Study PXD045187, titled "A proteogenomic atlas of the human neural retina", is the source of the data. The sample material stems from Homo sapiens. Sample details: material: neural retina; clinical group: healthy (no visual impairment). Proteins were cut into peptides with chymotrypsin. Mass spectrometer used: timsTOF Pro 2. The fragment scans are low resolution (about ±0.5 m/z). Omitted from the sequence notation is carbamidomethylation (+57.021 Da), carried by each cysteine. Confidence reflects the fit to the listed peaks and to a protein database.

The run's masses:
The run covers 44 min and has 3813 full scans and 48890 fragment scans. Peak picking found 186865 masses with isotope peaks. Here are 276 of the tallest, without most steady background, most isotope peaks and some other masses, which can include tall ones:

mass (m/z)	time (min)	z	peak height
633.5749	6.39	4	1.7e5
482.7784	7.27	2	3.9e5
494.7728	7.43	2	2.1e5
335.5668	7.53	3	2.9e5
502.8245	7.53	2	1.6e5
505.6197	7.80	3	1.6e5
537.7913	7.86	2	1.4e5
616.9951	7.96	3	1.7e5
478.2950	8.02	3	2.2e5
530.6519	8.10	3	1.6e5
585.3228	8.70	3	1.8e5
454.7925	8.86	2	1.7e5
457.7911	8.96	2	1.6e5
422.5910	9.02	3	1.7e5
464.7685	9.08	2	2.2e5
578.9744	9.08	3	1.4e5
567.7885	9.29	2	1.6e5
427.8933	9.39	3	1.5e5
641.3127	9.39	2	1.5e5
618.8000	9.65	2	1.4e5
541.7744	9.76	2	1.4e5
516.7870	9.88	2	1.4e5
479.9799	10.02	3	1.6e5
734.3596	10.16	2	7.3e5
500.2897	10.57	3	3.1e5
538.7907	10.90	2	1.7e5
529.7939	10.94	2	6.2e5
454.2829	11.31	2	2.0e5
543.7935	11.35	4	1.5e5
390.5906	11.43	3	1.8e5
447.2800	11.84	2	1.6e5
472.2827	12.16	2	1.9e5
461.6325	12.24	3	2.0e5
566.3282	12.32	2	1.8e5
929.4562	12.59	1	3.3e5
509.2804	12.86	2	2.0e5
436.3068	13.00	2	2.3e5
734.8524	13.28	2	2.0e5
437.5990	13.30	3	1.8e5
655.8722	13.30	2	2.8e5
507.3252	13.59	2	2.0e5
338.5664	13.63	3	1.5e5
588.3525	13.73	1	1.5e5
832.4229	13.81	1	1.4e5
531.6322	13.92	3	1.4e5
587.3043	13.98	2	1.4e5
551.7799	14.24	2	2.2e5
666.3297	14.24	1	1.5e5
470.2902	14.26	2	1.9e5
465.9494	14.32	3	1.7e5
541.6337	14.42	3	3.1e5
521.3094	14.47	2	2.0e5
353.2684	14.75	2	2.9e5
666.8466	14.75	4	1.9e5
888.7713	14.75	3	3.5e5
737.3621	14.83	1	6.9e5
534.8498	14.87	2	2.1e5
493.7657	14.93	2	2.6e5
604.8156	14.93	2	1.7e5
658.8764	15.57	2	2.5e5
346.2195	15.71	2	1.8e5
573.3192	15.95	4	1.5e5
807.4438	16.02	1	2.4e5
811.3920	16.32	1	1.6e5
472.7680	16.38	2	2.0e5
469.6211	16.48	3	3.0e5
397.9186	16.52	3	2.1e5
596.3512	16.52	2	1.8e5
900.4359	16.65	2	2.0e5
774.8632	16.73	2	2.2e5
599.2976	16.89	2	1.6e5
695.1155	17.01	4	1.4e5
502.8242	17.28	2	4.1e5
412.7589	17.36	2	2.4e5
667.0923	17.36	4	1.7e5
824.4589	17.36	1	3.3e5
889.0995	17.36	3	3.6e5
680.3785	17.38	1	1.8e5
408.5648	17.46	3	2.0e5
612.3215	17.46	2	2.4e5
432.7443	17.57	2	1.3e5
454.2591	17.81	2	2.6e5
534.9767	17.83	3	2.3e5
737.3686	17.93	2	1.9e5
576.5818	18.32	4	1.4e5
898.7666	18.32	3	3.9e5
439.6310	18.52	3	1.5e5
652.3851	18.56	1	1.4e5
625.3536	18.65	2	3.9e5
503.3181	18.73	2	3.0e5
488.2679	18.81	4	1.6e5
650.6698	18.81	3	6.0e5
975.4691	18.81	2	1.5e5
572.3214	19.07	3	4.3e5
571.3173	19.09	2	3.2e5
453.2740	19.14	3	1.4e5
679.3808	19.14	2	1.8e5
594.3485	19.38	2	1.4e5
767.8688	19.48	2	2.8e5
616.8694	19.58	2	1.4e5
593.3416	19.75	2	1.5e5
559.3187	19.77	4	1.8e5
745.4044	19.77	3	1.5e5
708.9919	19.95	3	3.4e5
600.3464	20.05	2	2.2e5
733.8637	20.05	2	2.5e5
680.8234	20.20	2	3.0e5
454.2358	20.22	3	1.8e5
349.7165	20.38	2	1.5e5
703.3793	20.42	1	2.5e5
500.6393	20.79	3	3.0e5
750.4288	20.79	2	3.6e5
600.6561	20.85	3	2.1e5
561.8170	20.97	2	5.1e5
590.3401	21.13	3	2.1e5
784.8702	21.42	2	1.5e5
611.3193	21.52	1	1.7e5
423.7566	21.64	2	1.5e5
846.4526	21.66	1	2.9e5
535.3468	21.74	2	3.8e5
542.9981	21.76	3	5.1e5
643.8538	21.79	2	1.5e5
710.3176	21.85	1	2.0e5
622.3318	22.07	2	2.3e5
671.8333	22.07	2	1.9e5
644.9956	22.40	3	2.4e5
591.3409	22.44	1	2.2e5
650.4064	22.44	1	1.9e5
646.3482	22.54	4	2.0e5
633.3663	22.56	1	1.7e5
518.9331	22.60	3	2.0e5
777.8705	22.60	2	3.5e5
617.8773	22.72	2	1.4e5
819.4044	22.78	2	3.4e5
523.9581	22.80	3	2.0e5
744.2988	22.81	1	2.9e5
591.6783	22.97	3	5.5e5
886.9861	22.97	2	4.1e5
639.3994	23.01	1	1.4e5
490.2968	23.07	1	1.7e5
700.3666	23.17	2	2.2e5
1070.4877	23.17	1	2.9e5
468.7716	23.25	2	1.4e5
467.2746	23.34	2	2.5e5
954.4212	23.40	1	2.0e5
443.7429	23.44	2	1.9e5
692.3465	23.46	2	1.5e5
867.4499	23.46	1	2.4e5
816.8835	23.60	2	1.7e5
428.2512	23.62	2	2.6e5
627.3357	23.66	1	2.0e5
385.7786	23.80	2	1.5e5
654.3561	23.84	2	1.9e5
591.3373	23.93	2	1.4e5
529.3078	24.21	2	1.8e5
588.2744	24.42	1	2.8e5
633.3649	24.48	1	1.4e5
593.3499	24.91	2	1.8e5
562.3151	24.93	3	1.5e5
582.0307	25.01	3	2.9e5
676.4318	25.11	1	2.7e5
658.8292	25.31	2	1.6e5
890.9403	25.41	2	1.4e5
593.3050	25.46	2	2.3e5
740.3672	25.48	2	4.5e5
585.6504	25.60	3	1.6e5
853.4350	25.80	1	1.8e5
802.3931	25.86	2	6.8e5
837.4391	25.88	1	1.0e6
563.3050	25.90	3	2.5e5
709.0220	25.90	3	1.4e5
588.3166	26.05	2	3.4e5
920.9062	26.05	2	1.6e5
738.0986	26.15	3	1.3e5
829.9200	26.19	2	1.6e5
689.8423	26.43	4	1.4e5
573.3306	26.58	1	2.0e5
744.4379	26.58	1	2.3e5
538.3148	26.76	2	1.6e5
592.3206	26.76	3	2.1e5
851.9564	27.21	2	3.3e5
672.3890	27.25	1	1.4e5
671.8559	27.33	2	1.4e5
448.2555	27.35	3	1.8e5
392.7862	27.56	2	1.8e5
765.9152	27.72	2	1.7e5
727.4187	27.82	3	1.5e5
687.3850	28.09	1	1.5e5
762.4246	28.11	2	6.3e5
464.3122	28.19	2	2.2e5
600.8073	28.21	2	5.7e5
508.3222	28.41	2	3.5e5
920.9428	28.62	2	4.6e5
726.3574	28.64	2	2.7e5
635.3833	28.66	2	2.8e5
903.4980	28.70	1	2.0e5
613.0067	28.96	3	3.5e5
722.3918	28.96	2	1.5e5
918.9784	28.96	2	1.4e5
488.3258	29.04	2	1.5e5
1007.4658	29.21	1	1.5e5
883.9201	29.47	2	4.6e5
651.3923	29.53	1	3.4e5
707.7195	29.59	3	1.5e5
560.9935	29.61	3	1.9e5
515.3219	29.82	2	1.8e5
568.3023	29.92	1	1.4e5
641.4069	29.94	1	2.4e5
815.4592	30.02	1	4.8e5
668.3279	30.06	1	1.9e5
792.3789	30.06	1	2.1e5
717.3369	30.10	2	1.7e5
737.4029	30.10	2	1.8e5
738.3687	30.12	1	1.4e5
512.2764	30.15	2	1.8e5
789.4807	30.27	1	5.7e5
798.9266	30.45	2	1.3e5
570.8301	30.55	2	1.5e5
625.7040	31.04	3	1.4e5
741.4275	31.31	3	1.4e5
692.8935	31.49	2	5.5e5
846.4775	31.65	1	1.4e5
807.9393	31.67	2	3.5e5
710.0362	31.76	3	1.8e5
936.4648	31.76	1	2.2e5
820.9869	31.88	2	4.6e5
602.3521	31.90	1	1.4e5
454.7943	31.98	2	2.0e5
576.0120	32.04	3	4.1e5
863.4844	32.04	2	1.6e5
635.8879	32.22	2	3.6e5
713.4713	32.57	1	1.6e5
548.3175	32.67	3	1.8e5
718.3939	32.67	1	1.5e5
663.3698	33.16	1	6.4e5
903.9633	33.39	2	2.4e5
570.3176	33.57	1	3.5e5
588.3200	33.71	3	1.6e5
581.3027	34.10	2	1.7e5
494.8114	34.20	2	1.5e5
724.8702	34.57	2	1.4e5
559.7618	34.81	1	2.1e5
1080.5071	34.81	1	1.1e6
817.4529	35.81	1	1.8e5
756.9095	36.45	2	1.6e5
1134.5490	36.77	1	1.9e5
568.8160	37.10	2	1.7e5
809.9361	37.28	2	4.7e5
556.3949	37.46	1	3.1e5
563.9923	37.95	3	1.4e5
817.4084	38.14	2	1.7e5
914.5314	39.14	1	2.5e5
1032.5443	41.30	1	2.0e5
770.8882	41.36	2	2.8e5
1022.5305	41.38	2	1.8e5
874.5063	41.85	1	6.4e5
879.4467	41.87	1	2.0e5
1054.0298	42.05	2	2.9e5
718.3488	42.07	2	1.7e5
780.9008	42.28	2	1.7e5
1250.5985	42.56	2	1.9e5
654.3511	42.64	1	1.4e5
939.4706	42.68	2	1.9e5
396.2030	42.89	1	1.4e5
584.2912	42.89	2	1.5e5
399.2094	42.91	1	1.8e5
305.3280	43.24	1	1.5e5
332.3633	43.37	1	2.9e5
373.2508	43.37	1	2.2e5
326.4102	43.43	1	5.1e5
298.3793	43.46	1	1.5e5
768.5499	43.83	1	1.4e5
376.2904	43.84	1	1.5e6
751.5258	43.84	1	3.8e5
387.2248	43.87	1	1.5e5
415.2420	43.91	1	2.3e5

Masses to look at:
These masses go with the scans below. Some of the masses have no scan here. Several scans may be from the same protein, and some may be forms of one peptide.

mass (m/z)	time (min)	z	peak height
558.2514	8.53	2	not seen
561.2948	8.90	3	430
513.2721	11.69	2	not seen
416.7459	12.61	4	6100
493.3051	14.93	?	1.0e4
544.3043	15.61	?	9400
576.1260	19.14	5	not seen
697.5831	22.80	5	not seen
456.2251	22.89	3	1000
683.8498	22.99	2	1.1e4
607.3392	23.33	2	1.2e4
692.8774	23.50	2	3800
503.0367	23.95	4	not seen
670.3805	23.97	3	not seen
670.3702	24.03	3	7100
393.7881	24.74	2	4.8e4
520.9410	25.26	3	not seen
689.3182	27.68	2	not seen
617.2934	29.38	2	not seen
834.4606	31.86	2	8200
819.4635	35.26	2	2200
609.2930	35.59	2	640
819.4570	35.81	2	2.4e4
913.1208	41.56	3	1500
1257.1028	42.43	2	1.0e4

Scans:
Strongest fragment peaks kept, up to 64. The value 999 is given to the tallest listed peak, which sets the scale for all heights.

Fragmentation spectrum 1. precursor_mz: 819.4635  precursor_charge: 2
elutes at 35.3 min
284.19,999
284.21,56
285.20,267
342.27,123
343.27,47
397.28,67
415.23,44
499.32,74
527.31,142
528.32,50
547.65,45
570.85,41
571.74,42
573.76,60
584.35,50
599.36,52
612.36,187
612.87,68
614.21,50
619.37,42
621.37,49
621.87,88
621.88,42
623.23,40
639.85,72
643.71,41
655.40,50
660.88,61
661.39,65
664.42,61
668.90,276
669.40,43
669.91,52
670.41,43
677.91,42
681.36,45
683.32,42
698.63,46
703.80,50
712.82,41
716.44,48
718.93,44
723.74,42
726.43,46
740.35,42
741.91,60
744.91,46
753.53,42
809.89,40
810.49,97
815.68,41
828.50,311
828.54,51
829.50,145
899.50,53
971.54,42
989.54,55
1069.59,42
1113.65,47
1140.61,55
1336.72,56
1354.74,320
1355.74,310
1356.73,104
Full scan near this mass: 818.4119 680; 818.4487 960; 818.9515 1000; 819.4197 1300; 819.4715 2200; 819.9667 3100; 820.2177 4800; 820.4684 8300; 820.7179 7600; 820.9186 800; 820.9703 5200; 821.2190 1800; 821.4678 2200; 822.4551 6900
Fragment annotation: 284.19 -> y3 +PPA, 527.31 -> b5, 899.50 -> b8 +PKF, 1069.59 -> b10 +AV, 1140.61 -> b11 +A, 1354.74 -> b13 +TL, 1336.72 -> b13-H2O, 499.32 -> a5, 810.49 -> precursor-H2O 2+, 528.32 -> b5 isotope, 1355.74 -> b13 isotope
Putative peptide: LGDQIPKFAVATLPPA, probability 99%
Protein: Proteasome subunit beta type-6 (PSMB6, P28072)

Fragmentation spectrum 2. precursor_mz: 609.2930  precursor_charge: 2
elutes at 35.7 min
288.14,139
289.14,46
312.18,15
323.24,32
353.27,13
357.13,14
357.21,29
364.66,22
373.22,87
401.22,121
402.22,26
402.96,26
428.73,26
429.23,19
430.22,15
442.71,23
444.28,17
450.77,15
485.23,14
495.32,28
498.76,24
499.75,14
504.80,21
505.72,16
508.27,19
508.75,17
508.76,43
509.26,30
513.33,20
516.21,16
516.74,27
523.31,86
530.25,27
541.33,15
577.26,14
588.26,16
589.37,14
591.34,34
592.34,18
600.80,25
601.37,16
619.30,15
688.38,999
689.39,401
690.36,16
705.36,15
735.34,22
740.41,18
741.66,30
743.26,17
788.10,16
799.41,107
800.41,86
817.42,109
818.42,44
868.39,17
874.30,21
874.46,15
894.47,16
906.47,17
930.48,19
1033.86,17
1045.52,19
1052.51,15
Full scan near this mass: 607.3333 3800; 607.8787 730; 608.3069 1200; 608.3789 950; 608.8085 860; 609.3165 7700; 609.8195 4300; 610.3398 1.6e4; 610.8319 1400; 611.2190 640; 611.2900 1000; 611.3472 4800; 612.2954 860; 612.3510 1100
Fragment annotation: 591.34 -> y5, 688.38 -> y6 +P, 817.42 -> y7 +E, 288.14 -> b2 +[+42.0106]-MN, 401.22 -> b3 +L, 530.25 -> b4 +E, 799.41 -> y7-H2O, 373.22 -> a3, 402.22 -> b3 isotope, 689.39 -> y6 isotope, 818.42 -> y7 isotope
Putative peptide: [+42.0106]-MNLEPPKAEF, probability 99%
Protein: Retinal rod rhodopsin-sensitive cGMP 3',5'-cyclic phosphodiesterase subunit gamma (PDE6G, P18545)

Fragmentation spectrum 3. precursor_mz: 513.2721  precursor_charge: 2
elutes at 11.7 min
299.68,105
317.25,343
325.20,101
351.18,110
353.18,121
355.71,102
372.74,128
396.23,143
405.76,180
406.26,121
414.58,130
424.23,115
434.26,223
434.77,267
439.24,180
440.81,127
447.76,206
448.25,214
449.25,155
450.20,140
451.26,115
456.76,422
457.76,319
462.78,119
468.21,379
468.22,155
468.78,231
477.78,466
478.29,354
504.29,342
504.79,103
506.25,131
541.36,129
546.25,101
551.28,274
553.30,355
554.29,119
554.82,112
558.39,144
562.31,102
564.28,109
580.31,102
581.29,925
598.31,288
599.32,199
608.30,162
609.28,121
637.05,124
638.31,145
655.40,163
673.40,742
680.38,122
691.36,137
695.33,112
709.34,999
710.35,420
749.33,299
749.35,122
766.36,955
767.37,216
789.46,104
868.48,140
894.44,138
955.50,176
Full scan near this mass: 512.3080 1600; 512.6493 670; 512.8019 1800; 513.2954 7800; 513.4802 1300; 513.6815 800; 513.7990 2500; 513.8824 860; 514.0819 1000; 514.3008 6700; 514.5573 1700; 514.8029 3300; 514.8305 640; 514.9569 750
Fragment annotation: 317.25 -> y3 +GKL, 558.39 -> y5 +LQ, 673.40 -> y6 +D, 405.76 -> y7 2+ +H, 434.26 -> y8 2+ +G, 477.78 -> y9 2+ +S, 353.18 -> b4, 468.21 -> b5 +D, 581.29 -> b6 +L, 709.34 -> b7 +Q, 766.36 -> b8 +G, 894.44 -> b9 +K, 541.36 -> y5-NH3, 655.40 -> y6-H2O, 691.36 -> b7-H2O, 749.33 -> b8-NH3, 325.20 -> a4, 504.29 -> precursor-H2O 2+, 710.35 -> b7 isotope, 767.37 -> b8 isotope
Putative peptide: ASGHDLQGKL, probability 99%
Protein: NADH dehydrogenase [ubiquinone] 1 alpha subcomplex subunit 7 (NDUFA7, O95182)

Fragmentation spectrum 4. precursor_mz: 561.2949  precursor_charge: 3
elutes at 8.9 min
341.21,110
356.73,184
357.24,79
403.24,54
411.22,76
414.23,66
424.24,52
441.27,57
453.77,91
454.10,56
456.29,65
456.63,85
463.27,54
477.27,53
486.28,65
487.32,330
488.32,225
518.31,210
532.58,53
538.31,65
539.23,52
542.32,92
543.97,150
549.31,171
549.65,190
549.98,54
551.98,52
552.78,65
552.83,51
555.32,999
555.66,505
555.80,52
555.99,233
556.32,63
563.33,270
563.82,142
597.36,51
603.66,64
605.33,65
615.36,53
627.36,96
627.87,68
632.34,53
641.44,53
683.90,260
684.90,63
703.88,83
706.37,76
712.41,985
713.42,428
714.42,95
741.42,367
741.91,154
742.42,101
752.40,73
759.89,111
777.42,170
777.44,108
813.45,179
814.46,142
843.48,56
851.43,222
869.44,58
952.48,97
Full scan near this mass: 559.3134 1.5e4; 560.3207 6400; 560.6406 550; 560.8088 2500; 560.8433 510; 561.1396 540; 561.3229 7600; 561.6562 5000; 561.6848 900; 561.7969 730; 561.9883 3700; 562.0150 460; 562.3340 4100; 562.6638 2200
Fragment annotation: 487.32 -> y4, 615.36 -> y5 +Q, 712.41 -> y6 +P, 356.73 -> y6 2+, 813.45 -> y7 +T, 563.33 -> y10 2+ +PSQ, 627.36 -> y11 2+ +K, 683.90 -> y12 2+ +L, 456.63 -> y12 3+, 869.44 -> b8, 597.36 -> y5-H2O, 411.22 -> b4-H2O, 851.43 -> b8-H2O, 952.48 -> b9-H2O, 741.42 -> b7 or y13 2+, 555.32 -> precursor-H2O 3+, 713.42 -> y6 isotope
Putative peptide: EADLKPSQTPQPKDK, probability 99%
Protein: Receptor expression-enhancing protein 6 (REEP6, Q96HR9)

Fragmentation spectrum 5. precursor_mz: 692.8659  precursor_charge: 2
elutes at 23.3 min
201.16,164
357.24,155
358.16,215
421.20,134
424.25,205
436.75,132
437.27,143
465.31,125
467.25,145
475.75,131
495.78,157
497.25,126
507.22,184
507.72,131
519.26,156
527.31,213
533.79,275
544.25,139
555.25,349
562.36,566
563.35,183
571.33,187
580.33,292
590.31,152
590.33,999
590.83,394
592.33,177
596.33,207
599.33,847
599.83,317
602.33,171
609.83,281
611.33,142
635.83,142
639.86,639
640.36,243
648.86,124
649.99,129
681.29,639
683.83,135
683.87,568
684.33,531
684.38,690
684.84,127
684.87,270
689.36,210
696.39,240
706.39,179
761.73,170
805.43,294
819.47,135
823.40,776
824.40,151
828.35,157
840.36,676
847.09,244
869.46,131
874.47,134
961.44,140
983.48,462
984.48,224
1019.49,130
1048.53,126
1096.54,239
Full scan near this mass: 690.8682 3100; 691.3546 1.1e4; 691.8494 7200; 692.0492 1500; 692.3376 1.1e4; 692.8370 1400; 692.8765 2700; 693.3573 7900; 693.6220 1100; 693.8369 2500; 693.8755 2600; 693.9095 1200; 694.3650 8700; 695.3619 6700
Fragment annotation: no ion series assigned
Putative peptide: unknown

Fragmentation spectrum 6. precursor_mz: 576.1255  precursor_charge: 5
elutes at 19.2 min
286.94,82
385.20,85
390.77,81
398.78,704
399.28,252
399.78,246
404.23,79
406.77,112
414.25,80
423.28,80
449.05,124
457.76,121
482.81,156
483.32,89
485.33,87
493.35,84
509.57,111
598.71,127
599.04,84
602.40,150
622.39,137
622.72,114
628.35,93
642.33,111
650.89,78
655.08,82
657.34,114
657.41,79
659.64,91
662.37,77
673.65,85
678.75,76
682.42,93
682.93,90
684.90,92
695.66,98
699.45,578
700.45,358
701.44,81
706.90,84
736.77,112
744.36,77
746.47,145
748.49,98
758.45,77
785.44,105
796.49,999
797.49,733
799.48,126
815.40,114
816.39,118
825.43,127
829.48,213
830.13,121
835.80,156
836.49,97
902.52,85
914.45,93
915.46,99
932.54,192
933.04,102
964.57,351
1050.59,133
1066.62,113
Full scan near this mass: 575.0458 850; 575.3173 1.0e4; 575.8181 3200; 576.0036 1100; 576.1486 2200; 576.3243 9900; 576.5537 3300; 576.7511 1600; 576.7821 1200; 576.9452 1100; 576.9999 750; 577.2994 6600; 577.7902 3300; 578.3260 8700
Fragment annotation: 602.40 -> y4, 699.45 -> y5 +P, 796.49 -> y6 +P, 398.78 -> y6 2+, 964.57 -> y8 +PA, 932.54 -> y17 2+, 678.75 -> y19 3+ +AV, 914.45 -> b10, 457.76 -> b10 2+, 825.43 -> b9-H2O, 1066.62 -> b12-H2O, 682.42 -> y5-NH3 or y12 2+
Putative peptide: VSGKPAESSAVAATEKKAVTPAPPIKRW, probability 90%
Protein: NADH dehydrogenase [ubiquinone] 1 alpha subcomplex subunit 7 (NDUFA7, O95182)

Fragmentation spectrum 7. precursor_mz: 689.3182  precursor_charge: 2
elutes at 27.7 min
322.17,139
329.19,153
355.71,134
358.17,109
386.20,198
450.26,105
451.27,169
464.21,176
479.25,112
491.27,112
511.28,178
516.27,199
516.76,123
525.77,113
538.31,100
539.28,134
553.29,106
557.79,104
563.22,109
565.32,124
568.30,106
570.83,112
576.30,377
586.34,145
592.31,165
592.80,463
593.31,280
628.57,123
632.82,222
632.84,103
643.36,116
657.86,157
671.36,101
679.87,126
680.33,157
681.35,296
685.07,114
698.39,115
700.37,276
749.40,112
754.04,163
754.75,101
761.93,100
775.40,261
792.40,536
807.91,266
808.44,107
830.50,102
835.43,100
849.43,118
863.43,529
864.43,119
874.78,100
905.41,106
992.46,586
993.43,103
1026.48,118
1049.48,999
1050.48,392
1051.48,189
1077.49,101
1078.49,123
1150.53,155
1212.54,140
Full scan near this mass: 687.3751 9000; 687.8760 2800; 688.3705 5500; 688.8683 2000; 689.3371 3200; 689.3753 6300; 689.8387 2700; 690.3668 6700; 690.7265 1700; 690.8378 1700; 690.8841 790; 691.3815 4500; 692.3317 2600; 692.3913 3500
Fragment annotation: 329.19 -> y2 +YF, 386.20 -> y3 +G, 586.34 -> y5 +AE, 464.21 -> b4, 592.31 -> b5 +K, 792.40 -> b7 +SL, 863.43 -> b8 +A, 992.46 -> b9 +E, 1049.48 -> b10 +G, 1212.54 -> b11 +Y, 568.30 -> y5-H2O, 775.40 -> b7-NH3, 322.17 -> a3, 680.33 -> precursor-H2O 2+, 864.43 -> b8 isotope, 993.43 -> b9 isotope, 1050.48 -> b10 isotope
Putative peptide: ADYNKSLAEGYF, probability 99%
Protein: Glutathione S-transferase LANCL1 (LANCL1, O43813)

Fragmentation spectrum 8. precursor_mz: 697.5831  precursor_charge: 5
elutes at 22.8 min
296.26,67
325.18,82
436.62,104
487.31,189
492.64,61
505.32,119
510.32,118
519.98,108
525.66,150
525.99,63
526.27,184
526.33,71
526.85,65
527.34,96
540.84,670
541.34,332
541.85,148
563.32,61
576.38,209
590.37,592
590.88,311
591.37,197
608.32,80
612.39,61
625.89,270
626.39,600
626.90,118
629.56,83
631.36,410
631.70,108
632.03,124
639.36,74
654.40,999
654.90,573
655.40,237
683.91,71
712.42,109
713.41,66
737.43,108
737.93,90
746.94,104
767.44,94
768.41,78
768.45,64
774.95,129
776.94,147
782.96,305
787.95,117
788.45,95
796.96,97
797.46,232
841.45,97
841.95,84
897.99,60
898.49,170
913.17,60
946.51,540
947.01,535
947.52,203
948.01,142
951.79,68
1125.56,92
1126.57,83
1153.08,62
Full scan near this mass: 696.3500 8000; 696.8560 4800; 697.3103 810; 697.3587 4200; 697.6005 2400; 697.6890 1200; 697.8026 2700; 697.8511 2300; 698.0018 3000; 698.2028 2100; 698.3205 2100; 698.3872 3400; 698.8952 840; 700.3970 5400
Compared with scan 4, the neutral mass is about 1802.02 Da heavier. Shared peaks include that scan's y4, y10 2+ and y12 2+.
Fragment annotation: 487.31 -> y4, 1125.56 -> y10, 563.32 -> y10 2+, 683.91 -> y12 2+ +LK, 776.94 -> y14 2+ +AD, 841.45 -> y15 2+ +E, 897.99 -> y16 2+ +L, 946.51 -> y17 2+ +P, 631.36 -> y17 3+, 1153.08 -> y22 2+, 505.32 -> b10 2+, 540.84 -> b11 2+ +A, 590.37 -> b12 2+ +V, 654.40 -> b14 2+ +AG, 796.96 -> b17 2+ +PST, 787.95 -> b17-H2O 2+, 712.42 -> y6 or b7
Putative peptide: ARSRAGITPVAVAGPSTPLEADLKPSQTPQPKDK, probability 90%
Protein: Receptor expression-enhancing protein 6 (REEP6, Q96HR9)

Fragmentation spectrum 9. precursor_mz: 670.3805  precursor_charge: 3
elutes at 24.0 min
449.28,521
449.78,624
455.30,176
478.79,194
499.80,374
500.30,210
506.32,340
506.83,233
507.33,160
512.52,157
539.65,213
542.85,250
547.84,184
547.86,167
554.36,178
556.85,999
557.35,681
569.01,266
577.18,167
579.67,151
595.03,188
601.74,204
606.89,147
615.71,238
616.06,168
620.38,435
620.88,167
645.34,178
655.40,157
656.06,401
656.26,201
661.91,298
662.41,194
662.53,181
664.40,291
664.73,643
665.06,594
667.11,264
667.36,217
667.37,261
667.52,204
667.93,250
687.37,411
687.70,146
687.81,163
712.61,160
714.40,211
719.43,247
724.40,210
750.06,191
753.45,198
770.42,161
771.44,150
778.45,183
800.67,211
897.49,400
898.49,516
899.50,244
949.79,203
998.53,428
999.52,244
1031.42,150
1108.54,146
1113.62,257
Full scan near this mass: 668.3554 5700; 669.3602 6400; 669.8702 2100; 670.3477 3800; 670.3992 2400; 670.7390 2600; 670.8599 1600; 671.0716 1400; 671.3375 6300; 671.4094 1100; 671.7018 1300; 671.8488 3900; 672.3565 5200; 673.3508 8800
Fragment annotation: 687.37 -> y5, 897.49 -> y7 +PI, 998.53 -> y8 +T, 499.80 -> y8 2+, 620.38 -> y10 2+ +KL, 455.30 -> b4, 554.36 -> b5 +V, 655.40 -> b6 +T, 770.42 -> b7 +D, 898.49 -> b8 +K, 449.78 -> b8 2+, 506.32 -> b9 2+ +L, 661.91 -> b12 2+ +TPI, 664.73 -> precursor-H2O 3+, 899.50 -> b8 isotope, 999.52 -> y8 isotope
Putative peptide: IANRVTDKLTPIHDRIF, probability 99%
Protein: Proteasome subunit beta type-6 (PSMB6, P28072)

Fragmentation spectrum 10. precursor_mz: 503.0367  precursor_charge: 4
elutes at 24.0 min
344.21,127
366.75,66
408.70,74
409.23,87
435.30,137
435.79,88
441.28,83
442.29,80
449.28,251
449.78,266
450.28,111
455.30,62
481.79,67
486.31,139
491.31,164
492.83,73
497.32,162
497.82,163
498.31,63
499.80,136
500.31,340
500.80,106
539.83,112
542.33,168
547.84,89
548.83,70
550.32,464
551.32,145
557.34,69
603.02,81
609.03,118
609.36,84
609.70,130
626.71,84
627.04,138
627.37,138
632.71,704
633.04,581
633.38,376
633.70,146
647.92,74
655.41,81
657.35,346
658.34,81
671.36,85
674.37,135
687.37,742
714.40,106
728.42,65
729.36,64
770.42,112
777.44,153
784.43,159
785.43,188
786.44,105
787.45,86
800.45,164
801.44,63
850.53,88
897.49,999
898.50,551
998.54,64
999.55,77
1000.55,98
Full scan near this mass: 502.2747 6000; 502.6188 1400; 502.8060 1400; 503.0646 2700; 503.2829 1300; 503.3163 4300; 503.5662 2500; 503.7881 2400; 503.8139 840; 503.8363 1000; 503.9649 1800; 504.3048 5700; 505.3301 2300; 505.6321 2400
The same neutral mass as scan 9, in a different charge state and at about the same time. Recurring here: that scan's b4, b6, b7, b8 2+, y5, y7, y8 and y8 2+.
Fragment annotation: 435.30 -> y3 +RIF, 550.32 -> y4 +D, 687.37 -> y5 +H, 344.21 -> y5 2+, 800.45 -> y6 +I, 897.49 -> y7 +P, 998.54 -> y8 +T, 499.80 -> y8 2+, 728.42 -> y12 2+, 632.71 -> y16 3+, 455.30 -> b4, 655.41 -> b6 +VT, 770.42 -> b7 +D, 449.78 -> b8 2+ +K, 497.32 -> b9-H2O 2+, 551.32 -> y4 isotope, 801.44 -> y6 isotope
Putative peptide: IANRVTDKLTPIHDRIF, probability 99%
Protein: Proteasome subunit beta type-6 (PSMB6, P28072)

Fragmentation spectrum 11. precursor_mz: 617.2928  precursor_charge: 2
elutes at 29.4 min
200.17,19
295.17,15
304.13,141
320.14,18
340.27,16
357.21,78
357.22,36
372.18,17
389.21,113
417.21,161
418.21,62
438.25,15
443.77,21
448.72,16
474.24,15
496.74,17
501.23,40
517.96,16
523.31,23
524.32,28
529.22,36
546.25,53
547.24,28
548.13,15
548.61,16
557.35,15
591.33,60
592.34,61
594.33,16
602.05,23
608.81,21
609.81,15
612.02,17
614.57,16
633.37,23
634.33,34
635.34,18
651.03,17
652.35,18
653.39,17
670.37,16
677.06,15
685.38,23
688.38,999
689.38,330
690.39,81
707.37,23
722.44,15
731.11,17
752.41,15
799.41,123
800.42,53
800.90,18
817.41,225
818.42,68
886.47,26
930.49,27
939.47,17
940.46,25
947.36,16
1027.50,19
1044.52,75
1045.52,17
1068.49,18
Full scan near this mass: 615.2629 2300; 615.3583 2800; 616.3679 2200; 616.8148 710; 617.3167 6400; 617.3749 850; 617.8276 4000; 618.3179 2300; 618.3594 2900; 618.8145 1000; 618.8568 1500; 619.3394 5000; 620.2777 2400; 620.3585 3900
Against scan 2, the neutral mass is about 16.00 Da heavier. Shared peaks include scan 2's y5, y6 and y7. Shifted by that mass: scan 2's b2 to 304.13, b3 to 417.21, b4 to 546.25.
Fragment annotation: 591.33 -> y5, 688.38 -> y6 +P, 817.41 -> y7 +E, 930.49 -> y8 +L, 1044.52 -> y9 +N, 304.13 -> b2 +[+42.0106]-M[+15.9949]N, 417.21 -> b3 +L, 546.25 -> b4 +E, 799.41 -> y7-H2O, 529.22 -> b4-NH3, 389.21 -> a3, 418.21 -> b3 isotope, 689.38 -> y6 isotope, 818.42 -> y7 isotope, 1045.52 -> y9 isotope
Putative peptide: [+42.0106]-M[+15.9949]NLEPPKAEF, probability 99%
Protein: Retinal rod rhodopsin-sensitive cGMP 3',5'-cyclic phosphodiesterase subunit gamma (PDE6G, P18545)

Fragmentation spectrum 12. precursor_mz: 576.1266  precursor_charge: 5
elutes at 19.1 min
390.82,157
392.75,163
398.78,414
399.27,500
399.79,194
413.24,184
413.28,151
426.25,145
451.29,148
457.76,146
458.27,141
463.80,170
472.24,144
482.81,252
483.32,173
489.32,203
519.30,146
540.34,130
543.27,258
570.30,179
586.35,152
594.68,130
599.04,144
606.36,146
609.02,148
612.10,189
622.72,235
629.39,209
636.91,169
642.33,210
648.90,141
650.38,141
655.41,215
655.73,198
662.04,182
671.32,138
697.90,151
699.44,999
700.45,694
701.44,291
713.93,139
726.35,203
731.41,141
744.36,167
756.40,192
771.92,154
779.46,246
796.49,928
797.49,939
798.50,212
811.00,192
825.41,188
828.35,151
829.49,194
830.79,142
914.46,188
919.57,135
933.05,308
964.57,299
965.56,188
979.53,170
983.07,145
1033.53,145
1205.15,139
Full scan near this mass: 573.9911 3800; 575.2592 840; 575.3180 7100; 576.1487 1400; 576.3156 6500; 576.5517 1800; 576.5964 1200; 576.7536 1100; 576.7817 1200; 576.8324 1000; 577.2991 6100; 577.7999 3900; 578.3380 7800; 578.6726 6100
Same precursor as scan 6 and at about the same time. The peaks in common include scan 6's b10, b10 2+, y5, y6, y6 2+ and y8.
Fragment annotation: 489.32 -> y3 +KRW, 699.44 -> y5 +PI, 796.49 -> y6 +P, 398.78 -> y6 2+, 964.57 -> y8 +PA, 482.81 -> y8 2+, 811.00 -> y14 2+, 1205.15 -> y23 2+, 540.34 -> b6, 756.40 -> b8 +ES, 914.46 -> b10 +SA, 457.76 -> b10 2+, 472.24 -> y3-NH3, 779.46 -> y6-NH3, 451.29 -> b5-H2O, 825.41 -> b9-H2O, 965.56 -> y8 isotope
Putative peptide: VSGKPAESSAVAATEKKAVTPAPPIKRW, probability 90%
Protein: NADH dehydrogenase [ubiquinone] 1 alpha subcomplex subunit 7 (NDUFA7, O95182)

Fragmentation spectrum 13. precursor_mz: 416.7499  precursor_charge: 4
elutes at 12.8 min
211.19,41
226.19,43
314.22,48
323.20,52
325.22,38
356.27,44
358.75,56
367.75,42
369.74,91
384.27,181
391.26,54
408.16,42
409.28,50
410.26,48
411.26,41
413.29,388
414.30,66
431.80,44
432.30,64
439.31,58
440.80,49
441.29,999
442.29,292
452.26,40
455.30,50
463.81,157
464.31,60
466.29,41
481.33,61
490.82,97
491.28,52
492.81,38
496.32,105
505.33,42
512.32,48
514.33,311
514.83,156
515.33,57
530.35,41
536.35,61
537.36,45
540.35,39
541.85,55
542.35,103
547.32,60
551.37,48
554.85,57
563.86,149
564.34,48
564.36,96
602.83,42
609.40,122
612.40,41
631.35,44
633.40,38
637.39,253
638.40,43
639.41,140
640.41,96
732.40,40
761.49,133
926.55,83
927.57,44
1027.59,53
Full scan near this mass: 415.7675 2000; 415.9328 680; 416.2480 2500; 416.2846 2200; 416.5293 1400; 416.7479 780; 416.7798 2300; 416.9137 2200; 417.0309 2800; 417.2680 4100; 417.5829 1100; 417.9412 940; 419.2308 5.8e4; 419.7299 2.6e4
Fragment annotation: 391.26 -> y3 +PKF, 926.55 -> y8, 463.81 -> y8 2+, 1027.59 -> y9 +T, 514.33 -> y9 2+, 563.86 -> y10 2+ +V, 612.40 -> y11 2+ +P, 384.27 -> b4, 441.29 -> b5 +G, 369.74 -> b8 2+ +PVT, 496.32 -> b10 2+ +PR, 413.29 -> a5, 609.40 -> a7, 637.39 -> b7 or b13 2+, 442.29 -> b5 isotope, 927.57 -> y8 isotope
Putative peptide: RVAGGPVTPRKGPPKF, probability 90%
Protein: Retinal rod rhodopsin-sensitive cGMP 3',5'-cyclic phosphodiesterase subunit gamma (PDE6G, P18545)

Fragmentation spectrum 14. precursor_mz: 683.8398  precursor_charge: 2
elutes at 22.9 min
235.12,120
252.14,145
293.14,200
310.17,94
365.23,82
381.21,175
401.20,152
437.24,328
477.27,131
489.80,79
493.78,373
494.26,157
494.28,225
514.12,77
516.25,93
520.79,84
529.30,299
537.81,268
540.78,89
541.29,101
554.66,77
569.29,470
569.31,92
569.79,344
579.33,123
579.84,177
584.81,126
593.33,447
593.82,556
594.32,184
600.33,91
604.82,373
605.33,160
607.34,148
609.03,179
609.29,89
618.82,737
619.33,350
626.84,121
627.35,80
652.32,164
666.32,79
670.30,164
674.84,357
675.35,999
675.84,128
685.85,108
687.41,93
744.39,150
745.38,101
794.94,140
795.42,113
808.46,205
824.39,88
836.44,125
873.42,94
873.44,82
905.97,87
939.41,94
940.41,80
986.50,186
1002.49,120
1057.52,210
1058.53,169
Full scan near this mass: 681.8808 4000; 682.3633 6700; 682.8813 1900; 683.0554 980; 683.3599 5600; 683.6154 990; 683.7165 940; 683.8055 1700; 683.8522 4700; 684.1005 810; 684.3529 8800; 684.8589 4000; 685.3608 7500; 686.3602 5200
Fragment annotation: 310.17 -> y2 +QY, 381.21 -> y3 +A, 1002.49 -> y8, 626.84 -> y10 2+ +HL, 252.14 -> b2 +NH, 365.23 -> b3 +L, 607.34 -> b5 +EL, 744.39 -> b6 +H, 986.50 -> b8 +EL, 493.78 -> b8 2+, 1057.52 -> b9 +A, 593.33 -> b10 2+ +Q, 293.14 -> y2-NH3, 605.33 -> y5-H2O, 235.12 -> b2-NH3, 579.33 -> a5, 437.24 -> y7 2+ or b7 2+, 477.27 -> y4-NH3 or b4-NH3, 494.26 -> y4 or b4, 873.42 -> y7 or b7, 674.84 -> precursor-H2O 2+, 1058.53 -> b9 isotope
Putative peptide: NHLELHELAQY, probability 99%
Protein: Retinal rod rhodopsin-sensitive cGMP 3',5'-cyclic phosphodiesterase subunit gamma (PDE6G, P18545)

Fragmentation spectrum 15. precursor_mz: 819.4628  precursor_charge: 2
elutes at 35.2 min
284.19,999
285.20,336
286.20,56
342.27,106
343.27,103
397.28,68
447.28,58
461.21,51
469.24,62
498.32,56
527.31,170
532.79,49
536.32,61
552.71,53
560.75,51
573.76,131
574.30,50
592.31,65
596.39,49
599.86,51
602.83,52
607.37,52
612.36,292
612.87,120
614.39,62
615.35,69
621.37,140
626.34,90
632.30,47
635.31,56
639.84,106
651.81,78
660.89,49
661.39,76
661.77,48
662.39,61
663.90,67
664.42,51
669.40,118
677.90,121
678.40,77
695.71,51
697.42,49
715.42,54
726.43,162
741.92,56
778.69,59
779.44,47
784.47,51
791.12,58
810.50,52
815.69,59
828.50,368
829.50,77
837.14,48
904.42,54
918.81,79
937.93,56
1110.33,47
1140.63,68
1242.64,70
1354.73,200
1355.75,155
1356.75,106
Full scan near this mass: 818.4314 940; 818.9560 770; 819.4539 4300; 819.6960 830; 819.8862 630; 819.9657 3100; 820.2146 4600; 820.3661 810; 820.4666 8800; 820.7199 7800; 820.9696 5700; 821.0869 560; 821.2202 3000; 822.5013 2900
Same precursor as scan 1 and at about the same time. Shared peaks include that scan's b5, b11, b13 and y3.
Fragment annotation: 284.19 -> y3 +PPA, 498.32 -> y5 +TL, 527.31 -> b5, 1140.63 -> b11, 621.37 -> b12 2+ +T, 1354.73 -> b13 +L, 677.90 -> b13 2+, 726.43 -> b14 2+ +P, 607.37 -> b6-NH3, 596.39 -> a6, 810.50 -> precursor-H2O 2+, 1355.75 -> b13 isotope
Putative peptide: LGDQIPKFAVATLPPA, probability 90%
Protein: Proteasome subunit beta type-6 (PSMB6, P28072)

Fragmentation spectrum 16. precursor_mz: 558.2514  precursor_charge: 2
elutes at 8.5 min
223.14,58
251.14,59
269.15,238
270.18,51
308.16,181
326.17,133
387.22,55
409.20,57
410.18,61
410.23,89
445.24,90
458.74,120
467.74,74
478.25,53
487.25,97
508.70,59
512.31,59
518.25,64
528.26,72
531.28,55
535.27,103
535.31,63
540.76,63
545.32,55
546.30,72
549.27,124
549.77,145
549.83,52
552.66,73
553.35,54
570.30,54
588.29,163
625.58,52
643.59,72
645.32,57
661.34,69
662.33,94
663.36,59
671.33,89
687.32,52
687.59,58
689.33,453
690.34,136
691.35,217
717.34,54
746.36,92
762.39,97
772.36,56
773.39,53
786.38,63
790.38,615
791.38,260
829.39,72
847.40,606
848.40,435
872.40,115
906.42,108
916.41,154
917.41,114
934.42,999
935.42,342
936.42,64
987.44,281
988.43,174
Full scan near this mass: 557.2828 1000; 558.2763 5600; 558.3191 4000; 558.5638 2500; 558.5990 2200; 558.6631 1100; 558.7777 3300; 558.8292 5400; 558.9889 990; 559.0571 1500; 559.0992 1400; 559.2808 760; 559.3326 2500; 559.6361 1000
Fragment annotation: 269.15 -> y2 +SY, 326.17 -> y3 +G, 528.26 -> y5 +TT, 872.40 -> y8 +SRT, 987.44 -> y9 +D, 487.25 -> b5, 588.29 -> b6 +T, 689.33 -> b7 +T, 790.38 -> b8 +T, 847.40 -> b9 +G, 934.42 -> b10 +S, 251.14 -> y2-H2O, 308.16 -> y3-H2O, 409.20 -> y4-H2O, 410.18 -> y4-NH3, 570.30 -> b6-H2O, 671.33 -> b7-H2O, 772.36 -> b8-H2O, 829.39 -> b9-H2O, 916.41 -> b10-H2O, 661.34 -> a7, 762.39 -> a8, 906.42 -> a10, 549.27 -> precursor-H2O 2+, 690.34 -> b7 isotope, 791.38 -> b8 isotope, 935.42 -> b10 isotope, 988.43 -> y9 isotope
Putative peptide: GADSRTTTGSY, probability 99%
Protein: Proteasome subunit beta type-6 (PSMB6, P28072)

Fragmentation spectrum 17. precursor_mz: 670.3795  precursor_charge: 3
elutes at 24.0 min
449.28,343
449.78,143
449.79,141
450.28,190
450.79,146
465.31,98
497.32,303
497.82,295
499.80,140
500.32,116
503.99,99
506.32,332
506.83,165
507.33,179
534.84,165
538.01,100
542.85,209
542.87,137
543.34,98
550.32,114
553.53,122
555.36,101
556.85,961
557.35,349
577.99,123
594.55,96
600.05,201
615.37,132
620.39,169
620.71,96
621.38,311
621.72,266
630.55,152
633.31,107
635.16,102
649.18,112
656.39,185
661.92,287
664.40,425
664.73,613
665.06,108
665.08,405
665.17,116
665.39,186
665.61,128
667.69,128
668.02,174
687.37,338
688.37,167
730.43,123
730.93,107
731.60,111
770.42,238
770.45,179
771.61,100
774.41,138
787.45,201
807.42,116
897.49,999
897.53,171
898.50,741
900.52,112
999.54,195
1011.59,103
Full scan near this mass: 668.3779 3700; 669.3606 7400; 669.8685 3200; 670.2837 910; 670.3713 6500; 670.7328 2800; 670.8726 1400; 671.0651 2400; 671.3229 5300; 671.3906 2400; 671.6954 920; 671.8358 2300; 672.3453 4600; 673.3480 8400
Same neutral mass as scan 10, in a different charge state and at about the same time. The peaks in common include that scan's b7, y4, y5, y7 and y8 2+.
Fragment annotation: 550.32 -> y4, 687.37 -> y5 +H, 897.49 -> y7 +PI, 499.80 -> y8 2+ +T, 620.39 -> y10 2+ +KL, 770.42 -> b7, 1011.59 -> b9 +KL, 506.32 -> b9 2+, 661.92 -> b12 2+ +TPI, 730.43 -> b13 2+ +H, 497.32 -> b9-H2O 2+, 664.73 -> precursor-H2O 3+, 688.37 -> y5 isotope
Putative peptide: IANRVTDKLTPIHDRIF, probability 90%
Protein: Proteasome subunit beta type-6 (PSMB6, P28072)

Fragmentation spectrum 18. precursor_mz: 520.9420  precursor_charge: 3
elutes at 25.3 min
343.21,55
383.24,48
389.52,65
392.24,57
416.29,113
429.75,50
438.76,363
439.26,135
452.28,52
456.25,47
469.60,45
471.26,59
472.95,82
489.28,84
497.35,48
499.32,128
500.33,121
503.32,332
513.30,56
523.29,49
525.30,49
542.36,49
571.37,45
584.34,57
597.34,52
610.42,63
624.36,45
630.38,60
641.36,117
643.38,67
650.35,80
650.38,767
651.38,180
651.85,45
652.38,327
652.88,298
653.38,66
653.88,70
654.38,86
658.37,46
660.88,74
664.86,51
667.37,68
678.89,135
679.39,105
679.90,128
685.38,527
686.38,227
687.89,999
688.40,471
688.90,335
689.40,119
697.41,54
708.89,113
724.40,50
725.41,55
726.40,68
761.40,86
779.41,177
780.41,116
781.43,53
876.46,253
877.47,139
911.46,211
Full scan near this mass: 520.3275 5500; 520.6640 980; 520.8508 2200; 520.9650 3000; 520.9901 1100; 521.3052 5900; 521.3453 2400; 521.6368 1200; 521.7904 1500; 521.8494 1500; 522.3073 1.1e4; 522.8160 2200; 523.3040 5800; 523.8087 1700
Fragment annotation: 416.29 -> y3 +QRL, 503.32 -> y4 +S, 650.38 -> y5 +F, 779.41 -> y6 +E, 876.46 -> y7 +P, 438.76 -> y7 2+, 489.28 -> y8 2+ +T, 652.38 -> y11 2+ +GRL, 687.89 -> y12 2+ +A, 471.26 -> b5, 584.34 -> b6 +L, 685.38 -> b7 +T, 343.21 -> b7 2+, 911.46 -> b9 +PE, 456.25 -> b9 2+, 761.40 -> y6-H2O, 678.89 -> y12-H2O 2+, 667.37 -> b7-H2O, 651.38 -> y5 isotope, 686.38 -> b7 isotope, 780.41 -> y6 isotope, 877.47 -> y7 isotope
Putative peptide: DAAGRLTPEFSQRL, probability 99%
Protein: Glutathione S-transferase LANCL1 (LANCL1, O43813)

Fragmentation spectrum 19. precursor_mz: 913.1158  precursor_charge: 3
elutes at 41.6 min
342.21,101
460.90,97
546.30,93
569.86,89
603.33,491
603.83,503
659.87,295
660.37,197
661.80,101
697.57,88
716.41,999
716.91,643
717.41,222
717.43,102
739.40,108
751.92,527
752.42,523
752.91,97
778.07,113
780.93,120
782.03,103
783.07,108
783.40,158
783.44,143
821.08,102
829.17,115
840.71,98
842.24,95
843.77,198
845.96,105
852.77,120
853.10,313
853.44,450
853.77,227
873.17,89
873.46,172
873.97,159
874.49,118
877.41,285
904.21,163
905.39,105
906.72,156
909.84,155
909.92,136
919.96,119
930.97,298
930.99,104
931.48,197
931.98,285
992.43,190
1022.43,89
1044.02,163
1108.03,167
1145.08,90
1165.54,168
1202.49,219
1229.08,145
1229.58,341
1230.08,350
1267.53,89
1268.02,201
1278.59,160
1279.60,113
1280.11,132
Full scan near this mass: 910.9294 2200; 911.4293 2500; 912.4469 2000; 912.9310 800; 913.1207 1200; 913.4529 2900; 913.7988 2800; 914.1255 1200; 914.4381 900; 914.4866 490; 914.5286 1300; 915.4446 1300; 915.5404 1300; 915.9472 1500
Fragment annotation: 877.41 -> y8, 992.43 -> y9 +D, 603.33 -> b10 2+, 659.87 -> b11 2+ +I, 716.41 -> b12 2+ +I, 751.92 -> b13 2+ +A, 873.46 -> b15 2+ +GW, 930.97 -> b16 2+ +D, 1044.02 -> b18 2+ +PQ, 1108.03 -> b19 2+ +E, 1165.54 -> b21 2+ +GG, 1229.58 -> b22 2+ +Q, 1278.59 -> b23 2+ +V, 853.10 -> b23 3+
Putative peptide: RYREDLMAGIIIAGWDPQEGGQVY, probability 99%
Protein: Proteasome subunit beta type-6 (PSMB6, P28072)

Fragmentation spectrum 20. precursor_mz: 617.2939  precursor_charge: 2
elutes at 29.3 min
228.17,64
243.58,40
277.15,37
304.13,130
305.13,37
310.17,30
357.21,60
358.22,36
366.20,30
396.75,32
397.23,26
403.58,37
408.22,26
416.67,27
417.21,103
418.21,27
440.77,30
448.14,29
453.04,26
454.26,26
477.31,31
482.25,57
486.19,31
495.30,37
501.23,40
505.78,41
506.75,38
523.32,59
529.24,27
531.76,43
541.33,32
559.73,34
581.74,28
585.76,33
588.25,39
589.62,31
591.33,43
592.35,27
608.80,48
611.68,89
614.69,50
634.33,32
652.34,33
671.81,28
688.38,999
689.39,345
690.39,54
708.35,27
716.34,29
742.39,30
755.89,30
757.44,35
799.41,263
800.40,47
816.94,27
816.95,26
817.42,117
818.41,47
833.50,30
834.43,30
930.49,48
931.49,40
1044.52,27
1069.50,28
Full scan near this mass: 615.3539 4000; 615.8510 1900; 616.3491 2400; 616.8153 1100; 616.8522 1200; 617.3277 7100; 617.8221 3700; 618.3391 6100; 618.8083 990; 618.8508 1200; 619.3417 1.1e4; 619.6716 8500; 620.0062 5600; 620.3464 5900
The same precursor as scan 11 and at about the same time. Shared peaks include that scan's b2, b3, y5, y6, y7, y8 and y9.
Fragment annotation: 366.20 -> y3 +AEF, 591.33 -> y5 +PK, 688.38 -> y6 +P, 817.42 -> y7 +E, 930.49 -> y8 +L, 1044.52 -> y9 +N, 304.13 -> b2 +[+42.0106]-M[+15.9949]N, 417.21 -> b3 +L, 277.15 -> y2-H2O, 477.31 -> y4-NH3, 799.41 -> y7-H2O, 529.24 -> b4-NH3, 418.21 -> b3 isotope, 689.39 -> y6 isotope, 818.41 -> y7 isotope
Putative peptide: [+42.0106]-M[+15.9949]NLEPPKAEF, probability 99%
Protein: Retinal rod rhodopsin-sensitive cGMP 3',5'-cyclic phosphodiesterase subunit gamma (PDE6G, P18545)

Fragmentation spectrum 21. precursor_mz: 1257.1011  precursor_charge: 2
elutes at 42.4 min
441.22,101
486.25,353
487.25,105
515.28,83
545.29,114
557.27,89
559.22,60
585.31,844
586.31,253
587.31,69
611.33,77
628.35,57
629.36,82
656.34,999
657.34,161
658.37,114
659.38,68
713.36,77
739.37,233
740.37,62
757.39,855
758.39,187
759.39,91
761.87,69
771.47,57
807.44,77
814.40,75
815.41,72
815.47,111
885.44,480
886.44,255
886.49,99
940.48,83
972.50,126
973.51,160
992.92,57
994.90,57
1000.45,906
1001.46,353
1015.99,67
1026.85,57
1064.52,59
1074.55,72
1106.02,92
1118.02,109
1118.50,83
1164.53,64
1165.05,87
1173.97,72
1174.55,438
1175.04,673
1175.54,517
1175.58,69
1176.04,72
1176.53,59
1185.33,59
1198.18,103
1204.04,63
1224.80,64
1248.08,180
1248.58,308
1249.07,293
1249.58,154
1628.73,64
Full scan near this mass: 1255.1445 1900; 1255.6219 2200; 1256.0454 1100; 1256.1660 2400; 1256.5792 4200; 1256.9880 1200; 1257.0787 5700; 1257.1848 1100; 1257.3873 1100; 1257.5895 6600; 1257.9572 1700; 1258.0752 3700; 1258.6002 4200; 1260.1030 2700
Fragment annotation: 545.29 -> y4, 658.37 -> y5 +L, 771.47 -> y6 +L, 972.50 -> y9 +SGG, 486.25 -> b5, 585.31 -> b6 +V, 656.34 -> b7 +A, 757.39 -> b8 +T, 814.40 -> b9 +G, 1000.45 -> b11 +AD, 1118.02 -> b23 2+, 1175.04 -> b24 2+ +I, 739.37 -> b8-H2O, 557.27 -> a6, 628.35 -> a7, 885.44 -> b10 or y8, 1248.58 -> precursor-H2O 2+, 1249.07 -> precursor-NH3 2+, 487.25 -> b5 isotope, 586.31 -> b6 isotope, 657.34 -> b7 isotope, 758.39 -> b8 isotope, 1001.46 -> b11 isotope
Putative peptide: AAEDVVATGADPSDLESGGLLHEIF, probability 99%
Protein: Membrane-associated progesterone receptor component 1 (PGRMC1, O00264)

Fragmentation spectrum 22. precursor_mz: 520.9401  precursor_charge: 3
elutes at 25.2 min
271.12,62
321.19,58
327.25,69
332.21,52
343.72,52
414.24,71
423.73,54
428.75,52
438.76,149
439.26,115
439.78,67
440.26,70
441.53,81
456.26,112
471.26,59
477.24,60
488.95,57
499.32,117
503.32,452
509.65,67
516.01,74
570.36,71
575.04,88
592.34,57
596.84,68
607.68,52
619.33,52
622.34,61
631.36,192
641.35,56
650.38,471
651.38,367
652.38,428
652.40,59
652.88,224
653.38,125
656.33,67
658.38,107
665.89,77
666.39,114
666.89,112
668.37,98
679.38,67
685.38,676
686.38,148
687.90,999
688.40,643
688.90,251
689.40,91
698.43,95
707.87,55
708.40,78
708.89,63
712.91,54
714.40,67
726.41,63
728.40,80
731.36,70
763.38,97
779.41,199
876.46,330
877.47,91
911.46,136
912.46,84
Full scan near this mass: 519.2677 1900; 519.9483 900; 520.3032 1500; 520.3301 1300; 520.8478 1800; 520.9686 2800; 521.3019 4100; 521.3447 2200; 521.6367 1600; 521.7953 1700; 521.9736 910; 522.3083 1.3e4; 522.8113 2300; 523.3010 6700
Same precursor as scan 18 and at about the same time. Recurring here: that scan's b9 2+, y4, y5, y6, y7, y7 2+, y11 2+ and y12 2+.
Fragment annotation: 503.32 -> y4, 650.38 -> y5 +F, 779.41 -> y6 +E, 876.46 -> y7 +P, 438.76 -> y7 2+, 652.38 -> y11 2+, 687.90 -> y12 2+ +A, 471.26 -> b5, 685.38 -> b7 +LT, 911.46 -> b9 +PE, 456.26 -> b9 2+, 668.37 -> b7-NH3, 686.38 -> b7 isotope, 877.47 -> y7 isotope, 912.46 -> b9 isotope
Putative peptide: DAAGRLTPEFSQRL, probability 99%
Protein: Glutathione S-transferase LANCL1 (LANCL1, O43813)

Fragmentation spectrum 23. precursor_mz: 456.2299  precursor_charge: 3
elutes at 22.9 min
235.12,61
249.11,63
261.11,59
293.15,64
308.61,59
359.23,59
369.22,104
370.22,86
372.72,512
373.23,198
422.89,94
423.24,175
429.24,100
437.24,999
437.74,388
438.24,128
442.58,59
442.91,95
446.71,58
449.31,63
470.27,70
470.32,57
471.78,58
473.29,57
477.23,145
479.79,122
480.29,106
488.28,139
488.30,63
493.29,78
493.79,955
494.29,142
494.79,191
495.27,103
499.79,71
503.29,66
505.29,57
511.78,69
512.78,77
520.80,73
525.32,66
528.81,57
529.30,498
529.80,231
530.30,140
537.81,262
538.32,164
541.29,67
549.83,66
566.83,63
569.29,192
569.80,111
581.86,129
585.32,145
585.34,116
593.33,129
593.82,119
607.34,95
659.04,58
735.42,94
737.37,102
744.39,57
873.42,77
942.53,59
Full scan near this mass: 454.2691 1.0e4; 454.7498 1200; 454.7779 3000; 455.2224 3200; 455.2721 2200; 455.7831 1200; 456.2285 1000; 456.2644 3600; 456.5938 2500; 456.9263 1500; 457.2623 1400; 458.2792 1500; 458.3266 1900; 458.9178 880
Same neutral mass as scan 14, at another charge and at about the same time. Recurring here: scan 14's b5, b6, b8 2+ and b10 2+.
Fragment annotation: 607.34 -> b5, 744.39 -> b6 +H, 372.72 -> b6 2+, 493.79 -> b8 2+ +EL, 529.30 -> b9 2+ +A, 593.33 -> b10 2+ +Q, 437.24 -> y7 2+ or b7 2+
Putative peptide: NHLELHELAQY, probability 99%
Protein: Retinal rod rhodopsin-sensitive cGMP 3',5'-cyclic phosphodiesterase subunit gamma (PDE6G, P18545)

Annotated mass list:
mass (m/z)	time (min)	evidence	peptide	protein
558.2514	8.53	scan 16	GADSRTTTGSY	PSMB6
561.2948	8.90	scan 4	EADLKPSQTPQPKDK	REEP6
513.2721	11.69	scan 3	ASGHDLQGKL	NDUFA7
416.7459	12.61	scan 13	RVAGGPVTPRKGPPKF	PDE6G
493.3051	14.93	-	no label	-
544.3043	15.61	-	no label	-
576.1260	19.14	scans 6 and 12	VSGKPAESSAVAATEKKAVTPAPPIKRW	NDUFA7
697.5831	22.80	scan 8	ARSRAGITPVAVAGPSTPLEADLKPSQTPQPKDK	REEP6
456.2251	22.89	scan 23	NHLELHELAQY	PDE6G
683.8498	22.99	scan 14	NHLELHELAQY	PDE6G
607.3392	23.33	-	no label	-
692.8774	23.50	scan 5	no label	-
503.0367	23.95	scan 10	IANRVTDKLTPIHDRIF	PSMB6
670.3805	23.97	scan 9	IANRVTDKLTPIHDRIF	PSMB6
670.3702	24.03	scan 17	IANRVTDKLTPIHDRIF	PSMB6
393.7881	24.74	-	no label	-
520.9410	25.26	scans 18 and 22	DAAGRLTPEFSQRL	LANCL1
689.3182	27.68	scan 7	ADYNKSLAEGYF	LANCL1
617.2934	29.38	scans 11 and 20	[+42.0106]-M[+15.9949]NLEPPKAEF	PDE6G
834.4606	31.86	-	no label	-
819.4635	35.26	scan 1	LGDQIPKFAVATLPPA	PSMB6
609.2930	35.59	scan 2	[+42.0106]-MNLEPPKAEF	PDE6G
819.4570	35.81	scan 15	LGDQIPKFAVATLPPA	PSMB6
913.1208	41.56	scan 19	RYREDLMAGIIIAGWDPQEGGQVY	PSMB6
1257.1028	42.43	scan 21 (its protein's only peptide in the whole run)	AAEDVVATGADPSDLESGGLLHEIF	PGRMC1 (rests on one peptide)

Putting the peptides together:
- Scans 1, 9, 10, 15, 16, 17 and 19: 4 peptides of Proteasome subunit beta type-6 (PSMB6, P28072). These scans cover residues 49-76, 123-146 and 224-239 of its 239 residues.
- Scans 2, 11, 13, 14, 20 and 23: 3 peptides of Retinal rod rhodopsin-sensitive cGMP 3',5'-cyclic phosphodiesterase subunit gamma (PDE6G, P18545). These scans cover residues 1-10, 15-30 and 74-84 of its 87 residues.
- Scans 3, 6 and 12: 2 peptides of NADH dehydrogenase [ubiquinone] 1 alpha subcomplex subunit 7 (NDUFA7, O95182). These scans cover residues 15-24 and 77-104 of its 113 residues.
- Scans 4 and 8: 2 peptides of Receptor expression-enhancing protein 6 (REEP6, Q96HR9). These scans cover residues 178-211 of its 211 residues.
- Scans 7, 18 and 22: 2 peptides of Glutathione S-transferase LANCL1 (LANCL1, O43813). These scans cover residues 11-36 of its 399 residues.